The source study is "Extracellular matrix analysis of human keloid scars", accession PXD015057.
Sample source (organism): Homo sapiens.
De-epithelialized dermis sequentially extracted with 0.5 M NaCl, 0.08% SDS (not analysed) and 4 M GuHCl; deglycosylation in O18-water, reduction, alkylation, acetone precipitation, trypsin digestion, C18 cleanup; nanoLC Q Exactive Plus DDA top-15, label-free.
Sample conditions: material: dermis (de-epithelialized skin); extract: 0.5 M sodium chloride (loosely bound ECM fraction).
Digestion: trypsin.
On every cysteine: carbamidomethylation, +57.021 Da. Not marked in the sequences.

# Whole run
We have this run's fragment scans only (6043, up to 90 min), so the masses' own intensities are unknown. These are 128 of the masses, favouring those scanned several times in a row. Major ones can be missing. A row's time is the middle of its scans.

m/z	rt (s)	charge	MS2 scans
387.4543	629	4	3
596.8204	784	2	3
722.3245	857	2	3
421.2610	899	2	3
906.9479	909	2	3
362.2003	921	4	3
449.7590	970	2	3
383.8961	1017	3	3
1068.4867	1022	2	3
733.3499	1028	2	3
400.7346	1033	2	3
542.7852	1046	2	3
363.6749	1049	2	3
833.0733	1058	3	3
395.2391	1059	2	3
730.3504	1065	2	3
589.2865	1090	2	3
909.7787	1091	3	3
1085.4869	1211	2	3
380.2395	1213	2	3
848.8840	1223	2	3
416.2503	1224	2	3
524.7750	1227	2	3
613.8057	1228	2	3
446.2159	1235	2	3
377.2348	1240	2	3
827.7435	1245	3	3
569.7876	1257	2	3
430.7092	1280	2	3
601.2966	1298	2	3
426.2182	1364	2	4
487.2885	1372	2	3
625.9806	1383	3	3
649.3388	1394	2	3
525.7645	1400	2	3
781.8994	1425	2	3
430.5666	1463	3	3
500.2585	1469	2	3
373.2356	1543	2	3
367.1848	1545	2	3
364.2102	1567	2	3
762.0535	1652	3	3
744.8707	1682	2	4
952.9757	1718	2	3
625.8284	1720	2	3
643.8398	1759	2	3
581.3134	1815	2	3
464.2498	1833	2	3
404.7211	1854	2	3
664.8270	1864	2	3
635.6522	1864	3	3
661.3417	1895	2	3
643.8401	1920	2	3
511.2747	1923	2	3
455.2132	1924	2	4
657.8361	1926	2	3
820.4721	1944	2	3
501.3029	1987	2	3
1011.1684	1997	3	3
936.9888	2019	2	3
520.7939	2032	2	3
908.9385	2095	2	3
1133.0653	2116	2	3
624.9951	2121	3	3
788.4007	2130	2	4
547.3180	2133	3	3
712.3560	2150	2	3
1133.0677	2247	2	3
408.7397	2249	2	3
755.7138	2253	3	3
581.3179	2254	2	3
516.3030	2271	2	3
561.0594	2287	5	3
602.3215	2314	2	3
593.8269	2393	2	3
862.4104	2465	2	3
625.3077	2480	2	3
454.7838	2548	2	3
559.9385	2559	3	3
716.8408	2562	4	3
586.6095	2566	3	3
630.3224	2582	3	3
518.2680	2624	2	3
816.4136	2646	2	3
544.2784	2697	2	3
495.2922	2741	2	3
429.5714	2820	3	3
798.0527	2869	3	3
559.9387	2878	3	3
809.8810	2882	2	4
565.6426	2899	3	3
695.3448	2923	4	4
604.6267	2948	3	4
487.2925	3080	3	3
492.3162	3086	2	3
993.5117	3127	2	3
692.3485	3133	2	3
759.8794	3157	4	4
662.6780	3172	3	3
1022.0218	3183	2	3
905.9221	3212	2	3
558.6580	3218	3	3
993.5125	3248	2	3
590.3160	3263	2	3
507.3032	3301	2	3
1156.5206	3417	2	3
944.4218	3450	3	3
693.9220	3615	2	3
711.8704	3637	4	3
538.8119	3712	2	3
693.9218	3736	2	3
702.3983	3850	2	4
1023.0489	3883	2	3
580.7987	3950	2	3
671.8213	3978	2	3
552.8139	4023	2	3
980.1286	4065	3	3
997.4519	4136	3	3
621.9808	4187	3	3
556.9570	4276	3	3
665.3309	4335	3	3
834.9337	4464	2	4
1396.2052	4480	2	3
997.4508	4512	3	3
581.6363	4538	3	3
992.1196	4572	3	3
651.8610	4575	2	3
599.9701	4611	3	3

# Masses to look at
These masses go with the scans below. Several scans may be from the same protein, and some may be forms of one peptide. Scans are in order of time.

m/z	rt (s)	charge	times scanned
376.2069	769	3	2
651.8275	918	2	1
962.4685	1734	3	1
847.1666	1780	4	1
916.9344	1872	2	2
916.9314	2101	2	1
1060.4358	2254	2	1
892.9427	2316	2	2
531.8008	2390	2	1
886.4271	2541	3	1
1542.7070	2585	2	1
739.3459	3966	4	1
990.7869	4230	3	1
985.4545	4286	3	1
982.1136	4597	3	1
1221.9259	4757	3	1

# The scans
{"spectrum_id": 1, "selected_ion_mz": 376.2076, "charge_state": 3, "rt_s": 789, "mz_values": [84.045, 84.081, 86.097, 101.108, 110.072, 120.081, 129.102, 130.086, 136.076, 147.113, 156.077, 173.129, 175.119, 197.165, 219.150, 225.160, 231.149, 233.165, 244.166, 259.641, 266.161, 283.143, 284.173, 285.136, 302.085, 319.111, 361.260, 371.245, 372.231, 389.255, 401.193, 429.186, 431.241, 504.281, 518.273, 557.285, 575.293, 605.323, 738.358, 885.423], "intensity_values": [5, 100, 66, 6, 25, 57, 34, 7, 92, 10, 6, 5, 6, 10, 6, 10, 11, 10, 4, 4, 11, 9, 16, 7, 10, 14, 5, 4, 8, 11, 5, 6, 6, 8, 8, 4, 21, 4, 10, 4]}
Explained peaks: 147.113 [y1]; 284.173 [y2]; 431.241 [y3]; 518.273 [y4]; 259.641 [y4^2]; 575.293 [y5]; 738.358 [y6]; 885.423 [y7]; 389.255 [b3]; 129.102 [y1-18]; 130.086 [y1-17]; 266.161 [y2-18]; 557.285 [y5-18]; 225.160 [b2-17]; 371.245 [b3-18]; 372.231 [b3-17]; 101.108 [a1]; 361.260 [a3]; 285.136 [int. FH]; 429.186 [int. GSFH]; 84.081 [imm. K-17]; 86.097 [imm. L/I]; 110.072 [imm. H]; 120.081 [imm. F]; 136.076 [imm. Y]
Likeliest peptide: KIFYGSFHK (confident)
Protein: Collagen alpha-1(XIV) chain (COL14A1, Q05707)

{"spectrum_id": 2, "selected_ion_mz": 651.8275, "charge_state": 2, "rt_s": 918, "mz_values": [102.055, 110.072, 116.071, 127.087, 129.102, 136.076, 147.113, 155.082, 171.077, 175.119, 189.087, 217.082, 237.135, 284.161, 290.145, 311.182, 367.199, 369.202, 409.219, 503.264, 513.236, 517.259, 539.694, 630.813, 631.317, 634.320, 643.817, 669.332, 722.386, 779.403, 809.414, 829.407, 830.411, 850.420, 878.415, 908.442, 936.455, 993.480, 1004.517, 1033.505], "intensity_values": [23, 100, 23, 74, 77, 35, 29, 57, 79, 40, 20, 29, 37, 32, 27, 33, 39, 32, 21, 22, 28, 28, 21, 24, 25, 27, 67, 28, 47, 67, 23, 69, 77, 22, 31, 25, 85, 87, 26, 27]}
Explained peaks: 147.113 [y1]; 722.386 [y8]; 779.403 [y9]; 1004.517 [y11]; 155.082 [b2]; 129.102 [y1-18]; 284.161 [y3-17]; 127.087 [a2]
Likeliest peptide: GPSGPQGPGGPP(+15.99)GPK (unlikely); GPSGPQGP(+15.99)GGPPGPK (unlikely)
Localization is not certain.
Protein: Collagen alpha-1(I) chain (COL1A1, P02452), if the peptide is right

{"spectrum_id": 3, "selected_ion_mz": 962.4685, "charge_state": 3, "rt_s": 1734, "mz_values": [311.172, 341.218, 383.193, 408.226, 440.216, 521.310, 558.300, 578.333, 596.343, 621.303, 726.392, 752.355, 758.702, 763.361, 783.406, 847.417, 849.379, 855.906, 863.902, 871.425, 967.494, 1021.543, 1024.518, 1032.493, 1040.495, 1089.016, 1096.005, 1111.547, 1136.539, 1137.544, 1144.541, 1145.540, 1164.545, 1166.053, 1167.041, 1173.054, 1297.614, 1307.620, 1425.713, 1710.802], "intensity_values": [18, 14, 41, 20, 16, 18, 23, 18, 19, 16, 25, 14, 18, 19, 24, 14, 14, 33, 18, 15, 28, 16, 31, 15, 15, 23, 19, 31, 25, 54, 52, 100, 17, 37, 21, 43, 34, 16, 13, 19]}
Explained peaks: 558.300 [y6]; 726.392 [y8]; 783.406 [y9]; 967.494 [y11]; 1024.518 [y12]; 1111.547 [y13]; 1297.614 [y15]; 1425.713 [y16]; 1710.802 [y19]; 855.906 [y19^2]; 1032.493 [y24^2]; 1089.016 [y25^2]; 1145.540 [y26^2]; 1307.620 [y30^2]; 596.343 [b7]; 1164.545 [b27^2]; 1136.539 [y26-18^2]; 311.172 [b4-18]; 408.226 [b5-18]; 521.310 [b6-18]; 578.333 [b7-18]
Likeliest peptide: GLTGPIGP(+15.99)P(+15.99)GPAGAP(+15.99)GDKGESGPSGPAGPTGAR (unlikely)
Protein: Collagen alpha-1(I) chain (COL1A1, P02452), if the peptide is right

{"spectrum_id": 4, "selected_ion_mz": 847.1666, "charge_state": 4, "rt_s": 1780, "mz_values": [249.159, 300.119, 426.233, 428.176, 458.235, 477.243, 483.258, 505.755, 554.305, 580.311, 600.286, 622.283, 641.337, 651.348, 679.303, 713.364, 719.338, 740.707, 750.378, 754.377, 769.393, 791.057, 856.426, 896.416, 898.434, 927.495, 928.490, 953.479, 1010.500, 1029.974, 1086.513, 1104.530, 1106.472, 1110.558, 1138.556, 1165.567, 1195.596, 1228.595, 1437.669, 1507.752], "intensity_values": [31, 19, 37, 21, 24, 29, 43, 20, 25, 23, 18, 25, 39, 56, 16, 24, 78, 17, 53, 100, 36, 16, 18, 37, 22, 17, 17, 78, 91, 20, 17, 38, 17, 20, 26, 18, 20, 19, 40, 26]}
Explained peaks: 554.305 [y6]; 641.337 [y7]; 769.393 [y9]; 856.426 [y10]; 953.479 [y11]; 477.243 [y11^2]; 1010.500 [y12]; 505.755 [y12^2]; 1138.556 [y13]; 1437.669 [y16]; 719.338 [y16^2]; 300.119 [int. P(+15.99)GE]; 428.176 [int. P(+15.99)GEQ]
Likeliest peptide: GIKGHRGFSGLQGP(+15.99)P(+15.99)GP(+15.99)P(+15.99)GSP(+15.99)GEQGPSGASGPAGPR (unlikely); GIKGH(+15.99)RGFSGLQGP(+15.99)P(+15.99)GPP(+15.99)GSP(+15.99)GEQGPSGASGPAGPR (unlikely)
Localization is not certain.
Protein: Collagen alpha-1(I) chain (COL1A1, P02452), if the peptide is right

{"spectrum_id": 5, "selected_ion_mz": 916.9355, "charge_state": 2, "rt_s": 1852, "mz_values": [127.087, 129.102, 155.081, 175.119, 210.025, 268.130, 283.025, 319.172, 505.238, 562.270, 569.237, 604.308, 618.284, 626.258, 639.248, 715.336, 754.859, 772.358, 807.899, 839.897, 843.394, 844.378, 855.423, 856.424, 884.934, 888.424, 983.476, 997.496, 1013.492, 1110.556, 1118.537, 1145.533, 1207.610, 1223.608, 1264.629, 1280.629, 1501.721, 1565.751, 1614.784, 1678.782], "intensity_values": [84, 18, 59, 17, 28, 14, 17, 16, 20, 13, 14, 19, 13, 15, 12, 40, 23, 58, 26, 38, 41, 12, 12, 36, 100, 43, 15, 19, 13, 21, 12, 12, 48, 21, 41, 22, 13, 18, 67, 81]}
Explained peaks: 175.119 [y1]; 319.172 [y3]; 505.238 [y5]; 618.284 [y6]; 715.336 [y7]; 772.358 [y8]; 843.394 [y9]; 1013.492 [y11]; 1110.556 [y12]; 1207.610 [y13]; 604.308 [y13^2]; 1264.629 [y14]; 754.859 [y16^2]; 1565.751 [y17]; 1678.782 [y18]; 839.897 [y18^2]; 888.424 [y19^2]; 155.081 [b2]; 268.130 [b3]; 569.237 [b6]; 626.258 [b7]; 1118.537 [b13]; 1614.784 [y18-64]; 807.899 [y18-64^2]; 856.424 [y19-64^2]; 127.087 [a2]; 884.934 [precursor-64^2]
Likeliest peptide: GPP(+15.99)GPM(+15.99)GPPGLAGPP(+15.99)GESGR (possible); GPP(+15.99)GP(+15.99)MGPPGLAGPP(+15.99)GESGR (unlikely)
Localization is not certain.
Protein: Collagen alpha-1(I) chain (COL1A1, P02452), if the peptide is right

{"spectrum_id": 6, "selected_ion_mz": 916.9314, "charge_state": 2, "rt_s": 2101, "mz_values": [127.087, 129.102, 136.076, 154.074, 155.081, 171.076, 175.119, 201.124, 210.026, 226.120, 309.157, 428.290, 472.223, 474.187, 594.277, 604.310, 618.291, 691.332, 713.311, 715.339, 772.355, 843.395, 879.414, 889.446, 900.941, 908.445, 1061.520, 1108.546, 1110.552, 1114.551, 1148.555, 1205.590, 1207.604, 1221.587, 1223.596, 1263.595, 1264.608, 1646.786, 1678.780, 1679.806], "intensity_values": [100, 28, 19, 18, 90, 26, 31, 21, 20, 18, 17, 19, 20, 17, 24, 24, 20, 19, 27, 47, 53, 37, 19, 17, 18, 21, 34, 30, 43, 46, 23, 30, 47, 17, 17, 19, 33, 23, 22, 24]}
Explained peaks: 175.119 [y1]; 618.291 [y6]; 715.339 [y7]; 772.355 [y8]; 843.395 [y9]; 1110.552 [y12]; 1207.604 [y13]; 604.310 [y13^2]; 1264.608 [y14]; 1678.780 [y18]; 155.081 [b2]; 1061.520 [b12]; 879.414 [y19-18^2]; 127.087 [a2]; 171.076 [int. P(+15.99)G]; 226.120 [int. AGP]; 309.157 [int. GPPG]
Likeliest peptide: GPP(+15.99)GPM(+15.99)GPPGLAGPP(+15.99)GESGR (unlikely); GPPGP(+15.99)M(+15.99)GPPGLAGPP(+15.99)GESGR (unlikely); GPP(+15.99)GP(+15.99)MGPPGLAGPP(+15.99)GESGR (unlikely)
Localization is not certain.
Protein: Collagen alpha-1(I) chain (COL1A1, P02452), if the peptide is right

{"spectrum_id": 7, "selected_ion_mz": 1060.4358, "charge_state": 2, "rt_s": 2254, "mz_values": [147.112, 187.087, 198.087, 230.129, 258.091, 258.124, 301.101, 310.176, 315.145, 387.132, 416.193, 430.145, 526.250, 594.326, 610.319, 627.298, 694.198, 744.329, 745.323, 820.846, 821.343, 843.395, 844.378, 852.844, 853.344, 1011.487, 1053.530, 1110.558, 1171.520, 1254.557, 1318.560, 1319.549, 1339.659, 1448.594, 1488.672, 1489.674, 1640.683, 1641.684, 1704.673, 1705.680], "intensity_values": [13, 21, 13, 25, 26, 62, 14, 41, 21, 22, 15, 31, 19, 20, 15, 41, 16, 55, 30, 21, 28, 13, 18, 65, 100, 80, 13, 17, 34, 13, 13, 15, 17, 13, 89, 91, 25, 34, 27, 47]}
Explained peaks: 147.112 [y1]; 310.176 [y2]; 526.250 [y4]; 627.298 [y5]; 258.124 [b2]; 315.145 [b3]; 416.193 [b4]; 230.129 [a2]
Likeliest peptide: AWGTPCEM(+15.99)CPAVN(+0.98)TSEYK via the M+2 peak (likely)
Protein: Fibrillin-1 (FBN1, P35555), if the peptide is right

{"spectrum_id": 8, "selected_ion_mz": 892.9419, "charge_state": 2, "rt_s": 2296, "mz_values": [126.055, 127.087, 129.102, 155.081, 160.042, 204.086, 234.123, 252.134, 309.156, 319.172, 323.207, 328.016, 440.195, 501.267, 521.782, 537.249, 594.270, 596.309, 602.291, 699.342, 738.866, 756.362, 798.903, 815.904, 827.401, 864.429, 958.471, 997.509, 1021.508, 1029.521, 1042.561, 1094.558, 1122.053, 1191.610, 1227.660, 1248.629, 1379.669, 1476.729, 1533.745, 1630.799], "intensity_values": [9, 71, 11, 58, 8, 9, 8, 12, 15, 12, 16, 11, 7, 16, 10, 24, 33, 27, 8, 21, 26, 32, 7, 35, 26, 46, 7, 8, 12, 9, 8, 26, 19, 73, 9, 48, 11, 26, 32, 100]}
Explained peaks: 319.172 [y3]; 602.291 [y6]; 699.342 [y7]; 756.362 [y8]; 827.401 [y9]; 997.509 [y11]; 1094.558 [y12]; 1191.610 [y13]; 596.309 [y13^2]; 1248.629 [y14]; 1379.669 [y15]; 1476.729 [y16]; 738.866 [y16^2]; 1533.745 [y17]; 1630.799 [y18]; 815.904 [y18^2]; 864.429 [y19^2]; 155.081 [b2]; 252.134 [b3]; 309.156 [b4]; 537.249 [b6]; 594.270 [b7]; 1029.521 [b12]; 234.123 [b3-18]; 127.087 [a2]; 440.195 [int. PGPMG]
Likeliest peptide: GPPGPMGPPGLAGPPGESGR (confident)
Protein: Collagen alpha-1(I) chain (COL1A1, P02452)

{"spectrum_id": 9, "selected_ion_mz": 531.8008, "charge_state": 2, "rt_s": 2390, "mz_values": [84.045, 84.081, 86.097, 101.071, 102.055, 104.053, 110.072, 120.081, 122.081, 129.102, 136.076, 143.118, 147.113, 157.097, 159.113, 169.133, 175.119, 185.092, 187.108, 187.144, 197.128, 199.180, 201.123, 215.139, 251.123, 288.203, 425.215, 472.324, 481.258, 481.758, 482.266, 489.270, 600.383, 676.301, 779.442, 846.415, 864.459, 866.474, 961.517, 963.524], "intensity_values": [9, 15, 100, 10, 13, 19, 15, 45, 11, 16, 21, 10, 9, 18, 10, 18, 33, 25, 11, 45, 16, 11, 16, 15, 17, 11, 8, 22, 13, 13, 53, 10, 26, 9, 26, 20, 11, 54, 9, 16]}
Explained peaks: none
Likeliest peptide: unidentified

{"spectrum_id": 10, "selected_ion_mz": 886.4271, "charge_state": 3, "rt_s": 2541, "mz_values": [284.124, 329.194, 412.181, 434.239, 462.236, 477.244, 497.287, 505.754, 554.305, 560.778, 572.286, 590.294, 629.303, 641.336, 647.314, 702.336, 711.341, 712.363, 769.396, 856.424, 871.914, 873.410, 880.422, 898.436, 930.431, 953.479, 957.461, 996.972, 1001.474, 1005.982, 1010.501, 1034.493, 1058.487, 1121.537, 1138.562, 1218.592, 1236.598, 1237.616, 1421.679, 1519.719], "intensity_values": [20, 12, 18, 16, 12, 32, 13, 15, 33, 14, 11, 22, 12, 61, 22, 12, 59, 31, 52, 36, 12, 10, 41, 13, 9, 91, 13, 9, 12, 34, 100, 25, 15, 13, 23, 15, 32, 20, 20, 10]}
Explained peaks: 329.194 [y3]; 497.287 [y5]; 554.305 [y6]; 641.336 [y7]; 769.396 [y9]; 856.424 [y10]; 953.479 [y11]; 477.244 [y11^2]; 1010.501 [y12]; 505.754 [y12^2]; 1138.562 [y13]; 1421.679 [y16]; 711.341 [y16^2]; 880.422 [y20^2]; 957.461 [y22^2]; 1005.982 [y23^2]; 1034.493 [y24^2]; 462.236 [b5]; 590.294 [b6]; 647.314 [b7]; 898.436 [b10]; 1236.598 [b14]; 1519.719 [b17]; 1121.537 [y13-17]; 560.778 [y13-18^2]; 702.336 [y16-18^2]; 871.914 [y20-17^2]; 996.972 [y23-18^2]; 572.286 [b6-18]; 629.303 [b7-18]; 1218.592 [b14-18]; 434.239 [a5]; 284.124 [int. PGE]; 412.181 [int. PGEQ]
Likeliest peptide: GFSGLQGPPGPPGSPGEQGPSGASGPAGPR (confident)
Protein: Collagen alpha-1(I) chain (COL1A1, P02452)

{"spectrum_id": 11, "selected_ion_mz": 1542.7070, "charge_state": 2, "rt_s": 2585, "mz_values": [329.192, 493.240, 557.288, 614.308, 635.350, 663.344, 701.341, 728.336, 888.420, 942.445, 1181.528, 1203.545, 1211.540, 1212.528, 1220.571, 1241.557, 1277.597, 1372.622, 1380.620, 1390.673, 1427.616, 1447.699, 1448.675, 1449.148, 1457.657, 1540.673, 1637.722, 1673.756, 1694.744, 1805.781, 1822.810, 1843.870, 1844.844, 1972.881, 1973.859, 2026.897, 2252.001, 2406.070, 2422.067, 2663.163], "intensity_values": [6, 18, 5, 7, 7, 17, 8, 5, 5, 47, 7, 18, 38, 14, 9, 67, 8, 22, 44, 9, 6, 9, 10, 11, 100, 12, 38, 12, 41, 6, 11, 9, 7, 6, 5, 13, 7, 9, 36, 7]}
Explained peaks: 329.192 [y3]; 557.288 [y5]; 614.308 [y6]; 701.341 [y7]; 942.445 [y10]; 1241.557 [y13]; 1427.616 [y15]; 1540.673 [y16]; 1637.722 [y17]; 1694.744 [y18]; 1822.810 [y19]; 2026.897 [y21]; 2252.001 [y23]; 2422.067 [y25]; 1211.540 [y25^2]; 2663.163 [y28]; 1380.620 [y29^2]; 1457.657 [y31^2]; 663.344 [b8]; 1390.673 [b15]; 1447.699 [b16]; 1843.870 [b20]; 1805.781 [y19-17]; 1449.148 [y31-17^2]; 635.350 [a8]; 493.240 [int. PGPP(+15.99)GA]
Likeliest peptide: GLPGPP(+15.99)GAP(+15.99)GPQGFQGPP(+15.99)GEP(+15.99)GEP(+15.99)GASGPMGPR (possible); GLP(+15.99)GPPGAP(+15.99)GPQGFQGPP(+15.99)GEP(+15.99)GEP(+15.99)GASGPMGPR (unlikely)
Localization is not certain.
Protein: Collagen alpha-1(I) chain (COL1A1, P02452), if the peptide is right

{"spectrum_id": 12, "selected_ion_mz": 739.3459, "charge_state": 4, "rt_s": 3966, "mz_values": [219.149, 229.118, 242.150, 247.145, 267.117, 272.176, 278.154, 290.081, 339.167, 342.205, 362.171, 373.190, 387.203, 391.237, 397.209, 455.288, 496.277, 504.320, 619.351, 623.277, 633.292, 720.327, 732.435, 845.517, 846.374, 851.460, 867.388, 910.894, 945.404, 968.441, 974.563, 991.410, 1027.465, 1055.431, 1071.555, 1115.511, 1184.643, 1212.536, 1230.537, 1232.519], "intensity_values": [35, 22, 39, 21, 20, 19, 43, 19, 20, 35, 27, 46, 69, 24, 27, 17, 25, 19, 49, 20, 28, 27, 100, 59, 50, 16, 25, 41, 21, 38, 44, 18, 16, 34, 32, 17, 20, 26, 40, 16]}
Explained peaks: 278.154 [y2]; 391.237 [y3]; 504.320 [y4]; 619.351 [y5]; 732.435 [y6]; 845.517 [y7]; 974.563 [y8]; 623.277 [b7]; 720.327 [b8]; 1027.465 [b11]; 1212.536 [b13]; 846.374 [b18^2]; 910.894 [b19^2]; 1055.431 [b21^2]; 229.118 [int. LD]; 290.081 [int. EC]; 342.205 [int. ILD]; 455.288 [int. ILDI]
Likeliest peptide: GPEGPQGPP(+15.99)GHQGPP(+15.99)GPDECEILDIIMK (unlikely)
Protein: Collagen alpha-1(VI) chain (COL6A1, P12109), if the peptide is right

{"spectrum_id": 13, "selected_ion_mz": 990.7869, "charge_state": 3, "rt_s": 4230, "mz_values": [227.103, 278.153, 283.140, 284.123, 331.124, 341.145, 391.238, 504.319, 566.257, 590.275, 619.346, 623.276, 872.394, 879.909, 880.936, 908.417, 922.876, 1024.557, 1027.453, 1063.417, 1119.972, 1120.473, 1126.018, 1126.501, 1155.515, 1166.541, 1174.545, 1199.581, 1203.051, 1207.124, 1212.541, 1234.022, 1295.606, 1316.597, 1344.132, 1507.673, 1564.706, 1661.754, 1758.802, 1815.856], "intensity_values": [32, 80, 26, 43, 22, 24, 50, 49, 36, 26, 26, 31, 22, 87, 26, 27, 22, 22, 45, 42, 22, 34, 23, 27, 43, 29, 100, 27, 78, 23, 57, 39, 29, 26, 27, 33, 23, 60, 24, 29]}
Explained peaks: 278.153 [y2]; 391.238 [y3]; 504.319 [y4]; 619.346 [y5]; 1661.754 [y14]; 1758.802 [y15]; 879.909 [y15^2]; 1815.856 [y16]; 908.417 [y16^2]; 1126.018 [y20^2]; 1174.545 [y21^2]; 1203.051 [y22^2]; 1344.132 [y25^2]; 284.123 [b3]; 341.145 [b4]; 566.257 [b6]; 623.276 [b7]; 1027.453 [b11]; 1155.515 [b12]; 1212.541 [b13]; 1063.417 [b21^2]; 1119.972 [b22^2]; 1234.022 [b24^2]; 872.394 [b10-18]; 227.103 [int. PE]; 283.140 [int. GPQ]; 1120.473 [b22^2 isotope]
Likeliest peptide: GPEGPQGPP(+15.99)GHQGPP(+15.99)GP(+15.99)DECEILDIIMK (possible); GPEGPQGPP(+15.99)GHQGP(+15.99)P(+15.99)GPDECEILDIIMK (unlikely)
Localization is not certain.
Protein: Collagen alpha-1(VI) chain (COL6A1, P12109), if the peptide is right

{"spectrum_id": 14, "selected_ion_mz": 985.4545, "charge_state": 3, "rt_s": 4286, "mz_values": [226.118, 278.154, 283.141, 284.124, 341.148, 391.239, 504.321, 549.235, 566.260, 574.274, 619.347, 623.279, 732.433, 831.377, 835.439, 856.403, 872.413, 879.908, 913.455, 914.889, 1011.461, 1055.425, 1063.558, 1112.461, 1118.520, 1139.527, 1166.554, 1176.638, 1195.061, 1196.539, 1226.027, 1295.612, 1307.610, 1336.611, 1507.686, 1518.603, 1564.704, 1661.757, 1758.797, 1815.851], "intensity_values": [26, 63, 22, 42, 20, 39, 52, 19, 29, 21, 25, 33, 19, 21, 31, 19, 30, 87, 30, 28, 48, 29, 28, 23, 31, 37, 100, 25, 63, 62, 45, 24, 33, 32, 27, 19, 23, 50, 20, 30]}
Explained peaks: 278.154 [y2]; 391.239 [y3]; 504.321 [y4]; 619.347 [y5]; 732.433 [y6]; 1661.757 [y14]; 831.377 [y14^2]; 1758.797 [y15]; 879.908 [y15^2]; 1815.851 [y16]; 1166.554 [y21^2]; 1195.061 [y22^2]; 1307.610 [y24^2]; 284.124 [b3]; 341.148 [b4]; 566.260 [b6]; 623.279 [b7]; 1011.461 [b11]; 1139.527 [b12]; 1196.539 [b13]; 1055.425 [b21^2]; 1226.027 [b24^2]; 549.235 [b6-17]; 856.403 [b10-18]; 226.118 [int. PQ]; 283.141 [int. GPQ]; 574.274 [int. PPGHQG]
Likeliest peptide: GPEGPQGPPGHQGPP(+15.99)GP(+15.99)DECEILDIIMK (unlikely); GPEGPQGPPGHQGP(+15.99)P(+15.99)GPDECEILDIIMK (unlikely)
Localization is not certain.
Protein: Collagen alpha-1(VI) chain (COL6A1, P12109), if the peptide is right

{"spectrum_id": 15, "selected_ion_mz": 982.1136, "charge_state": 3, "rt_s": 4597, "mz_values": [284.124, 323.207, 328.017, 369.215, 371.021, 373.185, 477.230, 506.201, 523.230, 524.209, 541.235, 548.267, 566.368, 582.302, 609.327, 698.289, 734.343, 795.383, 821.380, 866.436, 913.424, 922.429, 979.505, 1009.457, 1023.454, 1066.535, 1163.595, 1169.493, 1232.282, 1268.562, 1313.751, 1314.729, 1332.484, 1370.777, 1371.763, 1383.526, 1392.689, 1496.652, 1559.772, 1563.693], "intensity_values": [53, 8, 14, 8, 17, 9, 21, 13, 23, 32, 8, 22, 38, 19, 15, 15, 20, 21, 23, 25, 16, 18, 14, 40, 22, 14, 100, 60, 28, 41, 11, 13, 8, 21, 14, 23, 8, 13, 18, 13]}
Explained peaks: 477.230 [y4]; 548.267 [y5]; 734.343 [y6]; 821.380 [y7]; 922.429 [y8]; 1009.457 [y9]; 1169.493 [y10]; 1268.562 [y11]; 1496.652 [y13]; 541.235 [b7]; 913.424 [b10]; 1563.693 [b15]; 523.230 [b7-18]; 524.209 [b7-17]; 373.185 [int. PFQ]
Likeliest peptide: GPGGNSAPFQLQM(+15.99)FDIVCSTSWANTDK (probable)
Protein: Collagen alpha-1(XIV) chain (COL14A1, Q05707)

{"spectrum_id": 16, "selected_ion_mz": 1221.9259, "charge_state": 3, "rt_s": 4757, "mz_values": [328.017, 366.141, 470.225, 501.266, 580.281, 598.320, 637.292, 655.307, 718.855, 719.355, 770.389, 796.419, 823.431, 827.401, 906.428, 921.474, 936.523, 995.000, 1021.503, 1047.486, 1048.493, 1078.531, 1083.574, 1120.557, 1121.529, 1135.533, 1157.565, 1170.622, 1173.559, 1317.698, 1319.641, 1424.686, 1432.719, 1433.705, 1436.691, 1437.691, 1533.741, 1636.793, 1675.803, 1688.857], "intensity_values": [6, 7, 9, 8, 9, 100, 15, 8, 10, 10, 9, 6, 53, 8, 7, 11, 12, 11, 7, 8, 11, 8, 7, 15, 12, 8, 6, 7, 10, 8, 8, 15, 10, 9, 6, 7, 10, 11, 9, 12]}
Explained peaks: 501.266 [y4]; 598.320 [y5]; 823.431 [y7]; 936.523 [y8]; 1083.574 [y9]; 1170.622 [y10]; 1317.698 [y11]; 1432.719 [y12]; 1636.793 [y14]; 995.000 [y18^2]; 1120.557 [y21^2]; 1533.741 [y31^2]; 655.307 [b8]; 906.428 [b11]; 1173.559 [b14]; 1424.686 [b17]; 1675.803 [b20]; 580.281 [b7-18]; 637.292 [b8-18]
Likeliest peptide: TGDAGPVGPPGPP(+15.99)GPPGPPGPPSAGFDFSFLPQPPQEK (unlikely); TGDAGPVGPPGPPGPP(+15.99)GPPGPPSAGFDFSFLPQPPQEK (unlikely)
Localization is not certain.
Protein: Collagen alpha-1(I) chain (COL1A1, P02452), if the peptide is right

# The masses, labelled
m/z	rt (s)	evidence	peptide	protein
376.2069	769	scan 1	KIFYGSFHK	COL14A1
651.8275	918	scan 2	GPSGPQGPGGPP(+15.99)GPK (only a guess)	COL1A1, if the peptide is right
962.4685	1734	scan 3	GLTGPIGP(+15.99)P(+15.99)GPAGAP(+15.99)GDKGESGPSGPAGPTGAR (only a guess)	COL1A1, if the peptide is right
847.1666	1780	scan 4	GIKGHRGFSGLQGP(+15.99)P(+15.99)GP(+15.99)P(+15.99)GSP(+15.99)GEQGPSGASGPAGPR (only a guess)	COL1A1, if the peptide is right
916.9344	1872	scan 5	GPP(+15.99)GPM(+15.99)GPPGLAGPP(+15.99)GESGR (only a guess)	COL1A1, if the peptide is right
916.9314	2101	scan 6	GPP(+15.99)GPM(+15.99)GPPGLAGPP(+15.99)GESGR (only a guess)	COL1A1, if the peptide is right
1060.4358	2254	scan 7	AWGTPCEM(+15.99)CPAVN(+0.98)TSEYK via the M+2 peak (uncertain)	FBN1, if the peptide is right
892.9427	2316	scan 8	GPPGPMGPPGLAGPPGESGR	COL1A1
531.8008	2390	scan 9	not assigned	-
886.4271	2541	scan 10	GFSGLQGPPGPPGSPGEQGPSGASGPAGPR	COL1A1
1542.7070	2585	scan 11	GLPGPP(+15.99)GAP(+15.99)GPQGFQGPP(+15.99)GEP(+15.99)GEP(+15.99)GASGPMGPR (only a guess)	COL1A1, if the peptide is right
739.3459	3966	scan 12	GPEGPQGPP(+15.99)GHQGPP(+15.99)GPDECEILDIIMK (only a guess)	COL6A1, if the peptide is right
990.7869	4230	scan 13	GPEGPQGPP(+15.99)GHQGPP(+15.99)GP(+15.99)DECEILDIIMK (uncertain)	COL6A1, if the peptide is right
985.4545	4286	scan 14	GPEGPQGPPGHQGPP(+15.99)GP(+15.99)DECEILDIIMK (only a guess)	COL6A1, if the peptide is right
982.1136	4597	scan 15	GPGGNSAPFQLQM(+15.99)FDIVCSTSWANTDK	COL14A1
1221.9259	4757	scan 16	TGDAGPVGPPGPP(+15.99)GPPGPPGPPSAGFDFSFLPQPPQEK (only a guess)	COL1A1, if the peptide is right

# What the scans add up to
- Scans 1 and 15: 2 peptides of Collagen alpha-1(XIV) chain (COL14A1, Q05707). These scans cover residues 1351-1359 and 1405-1431 of its 1796 residues.
- Scans 8 and 10: 2 peptides of Collagen alpha-1(I) chain (COL1A1, P02452). These scans cover residues 995-1014 and 1112-1141 of its 1464 residues. Scans 2, 3, 4, 5, 6, 11 and 16 may belong here too.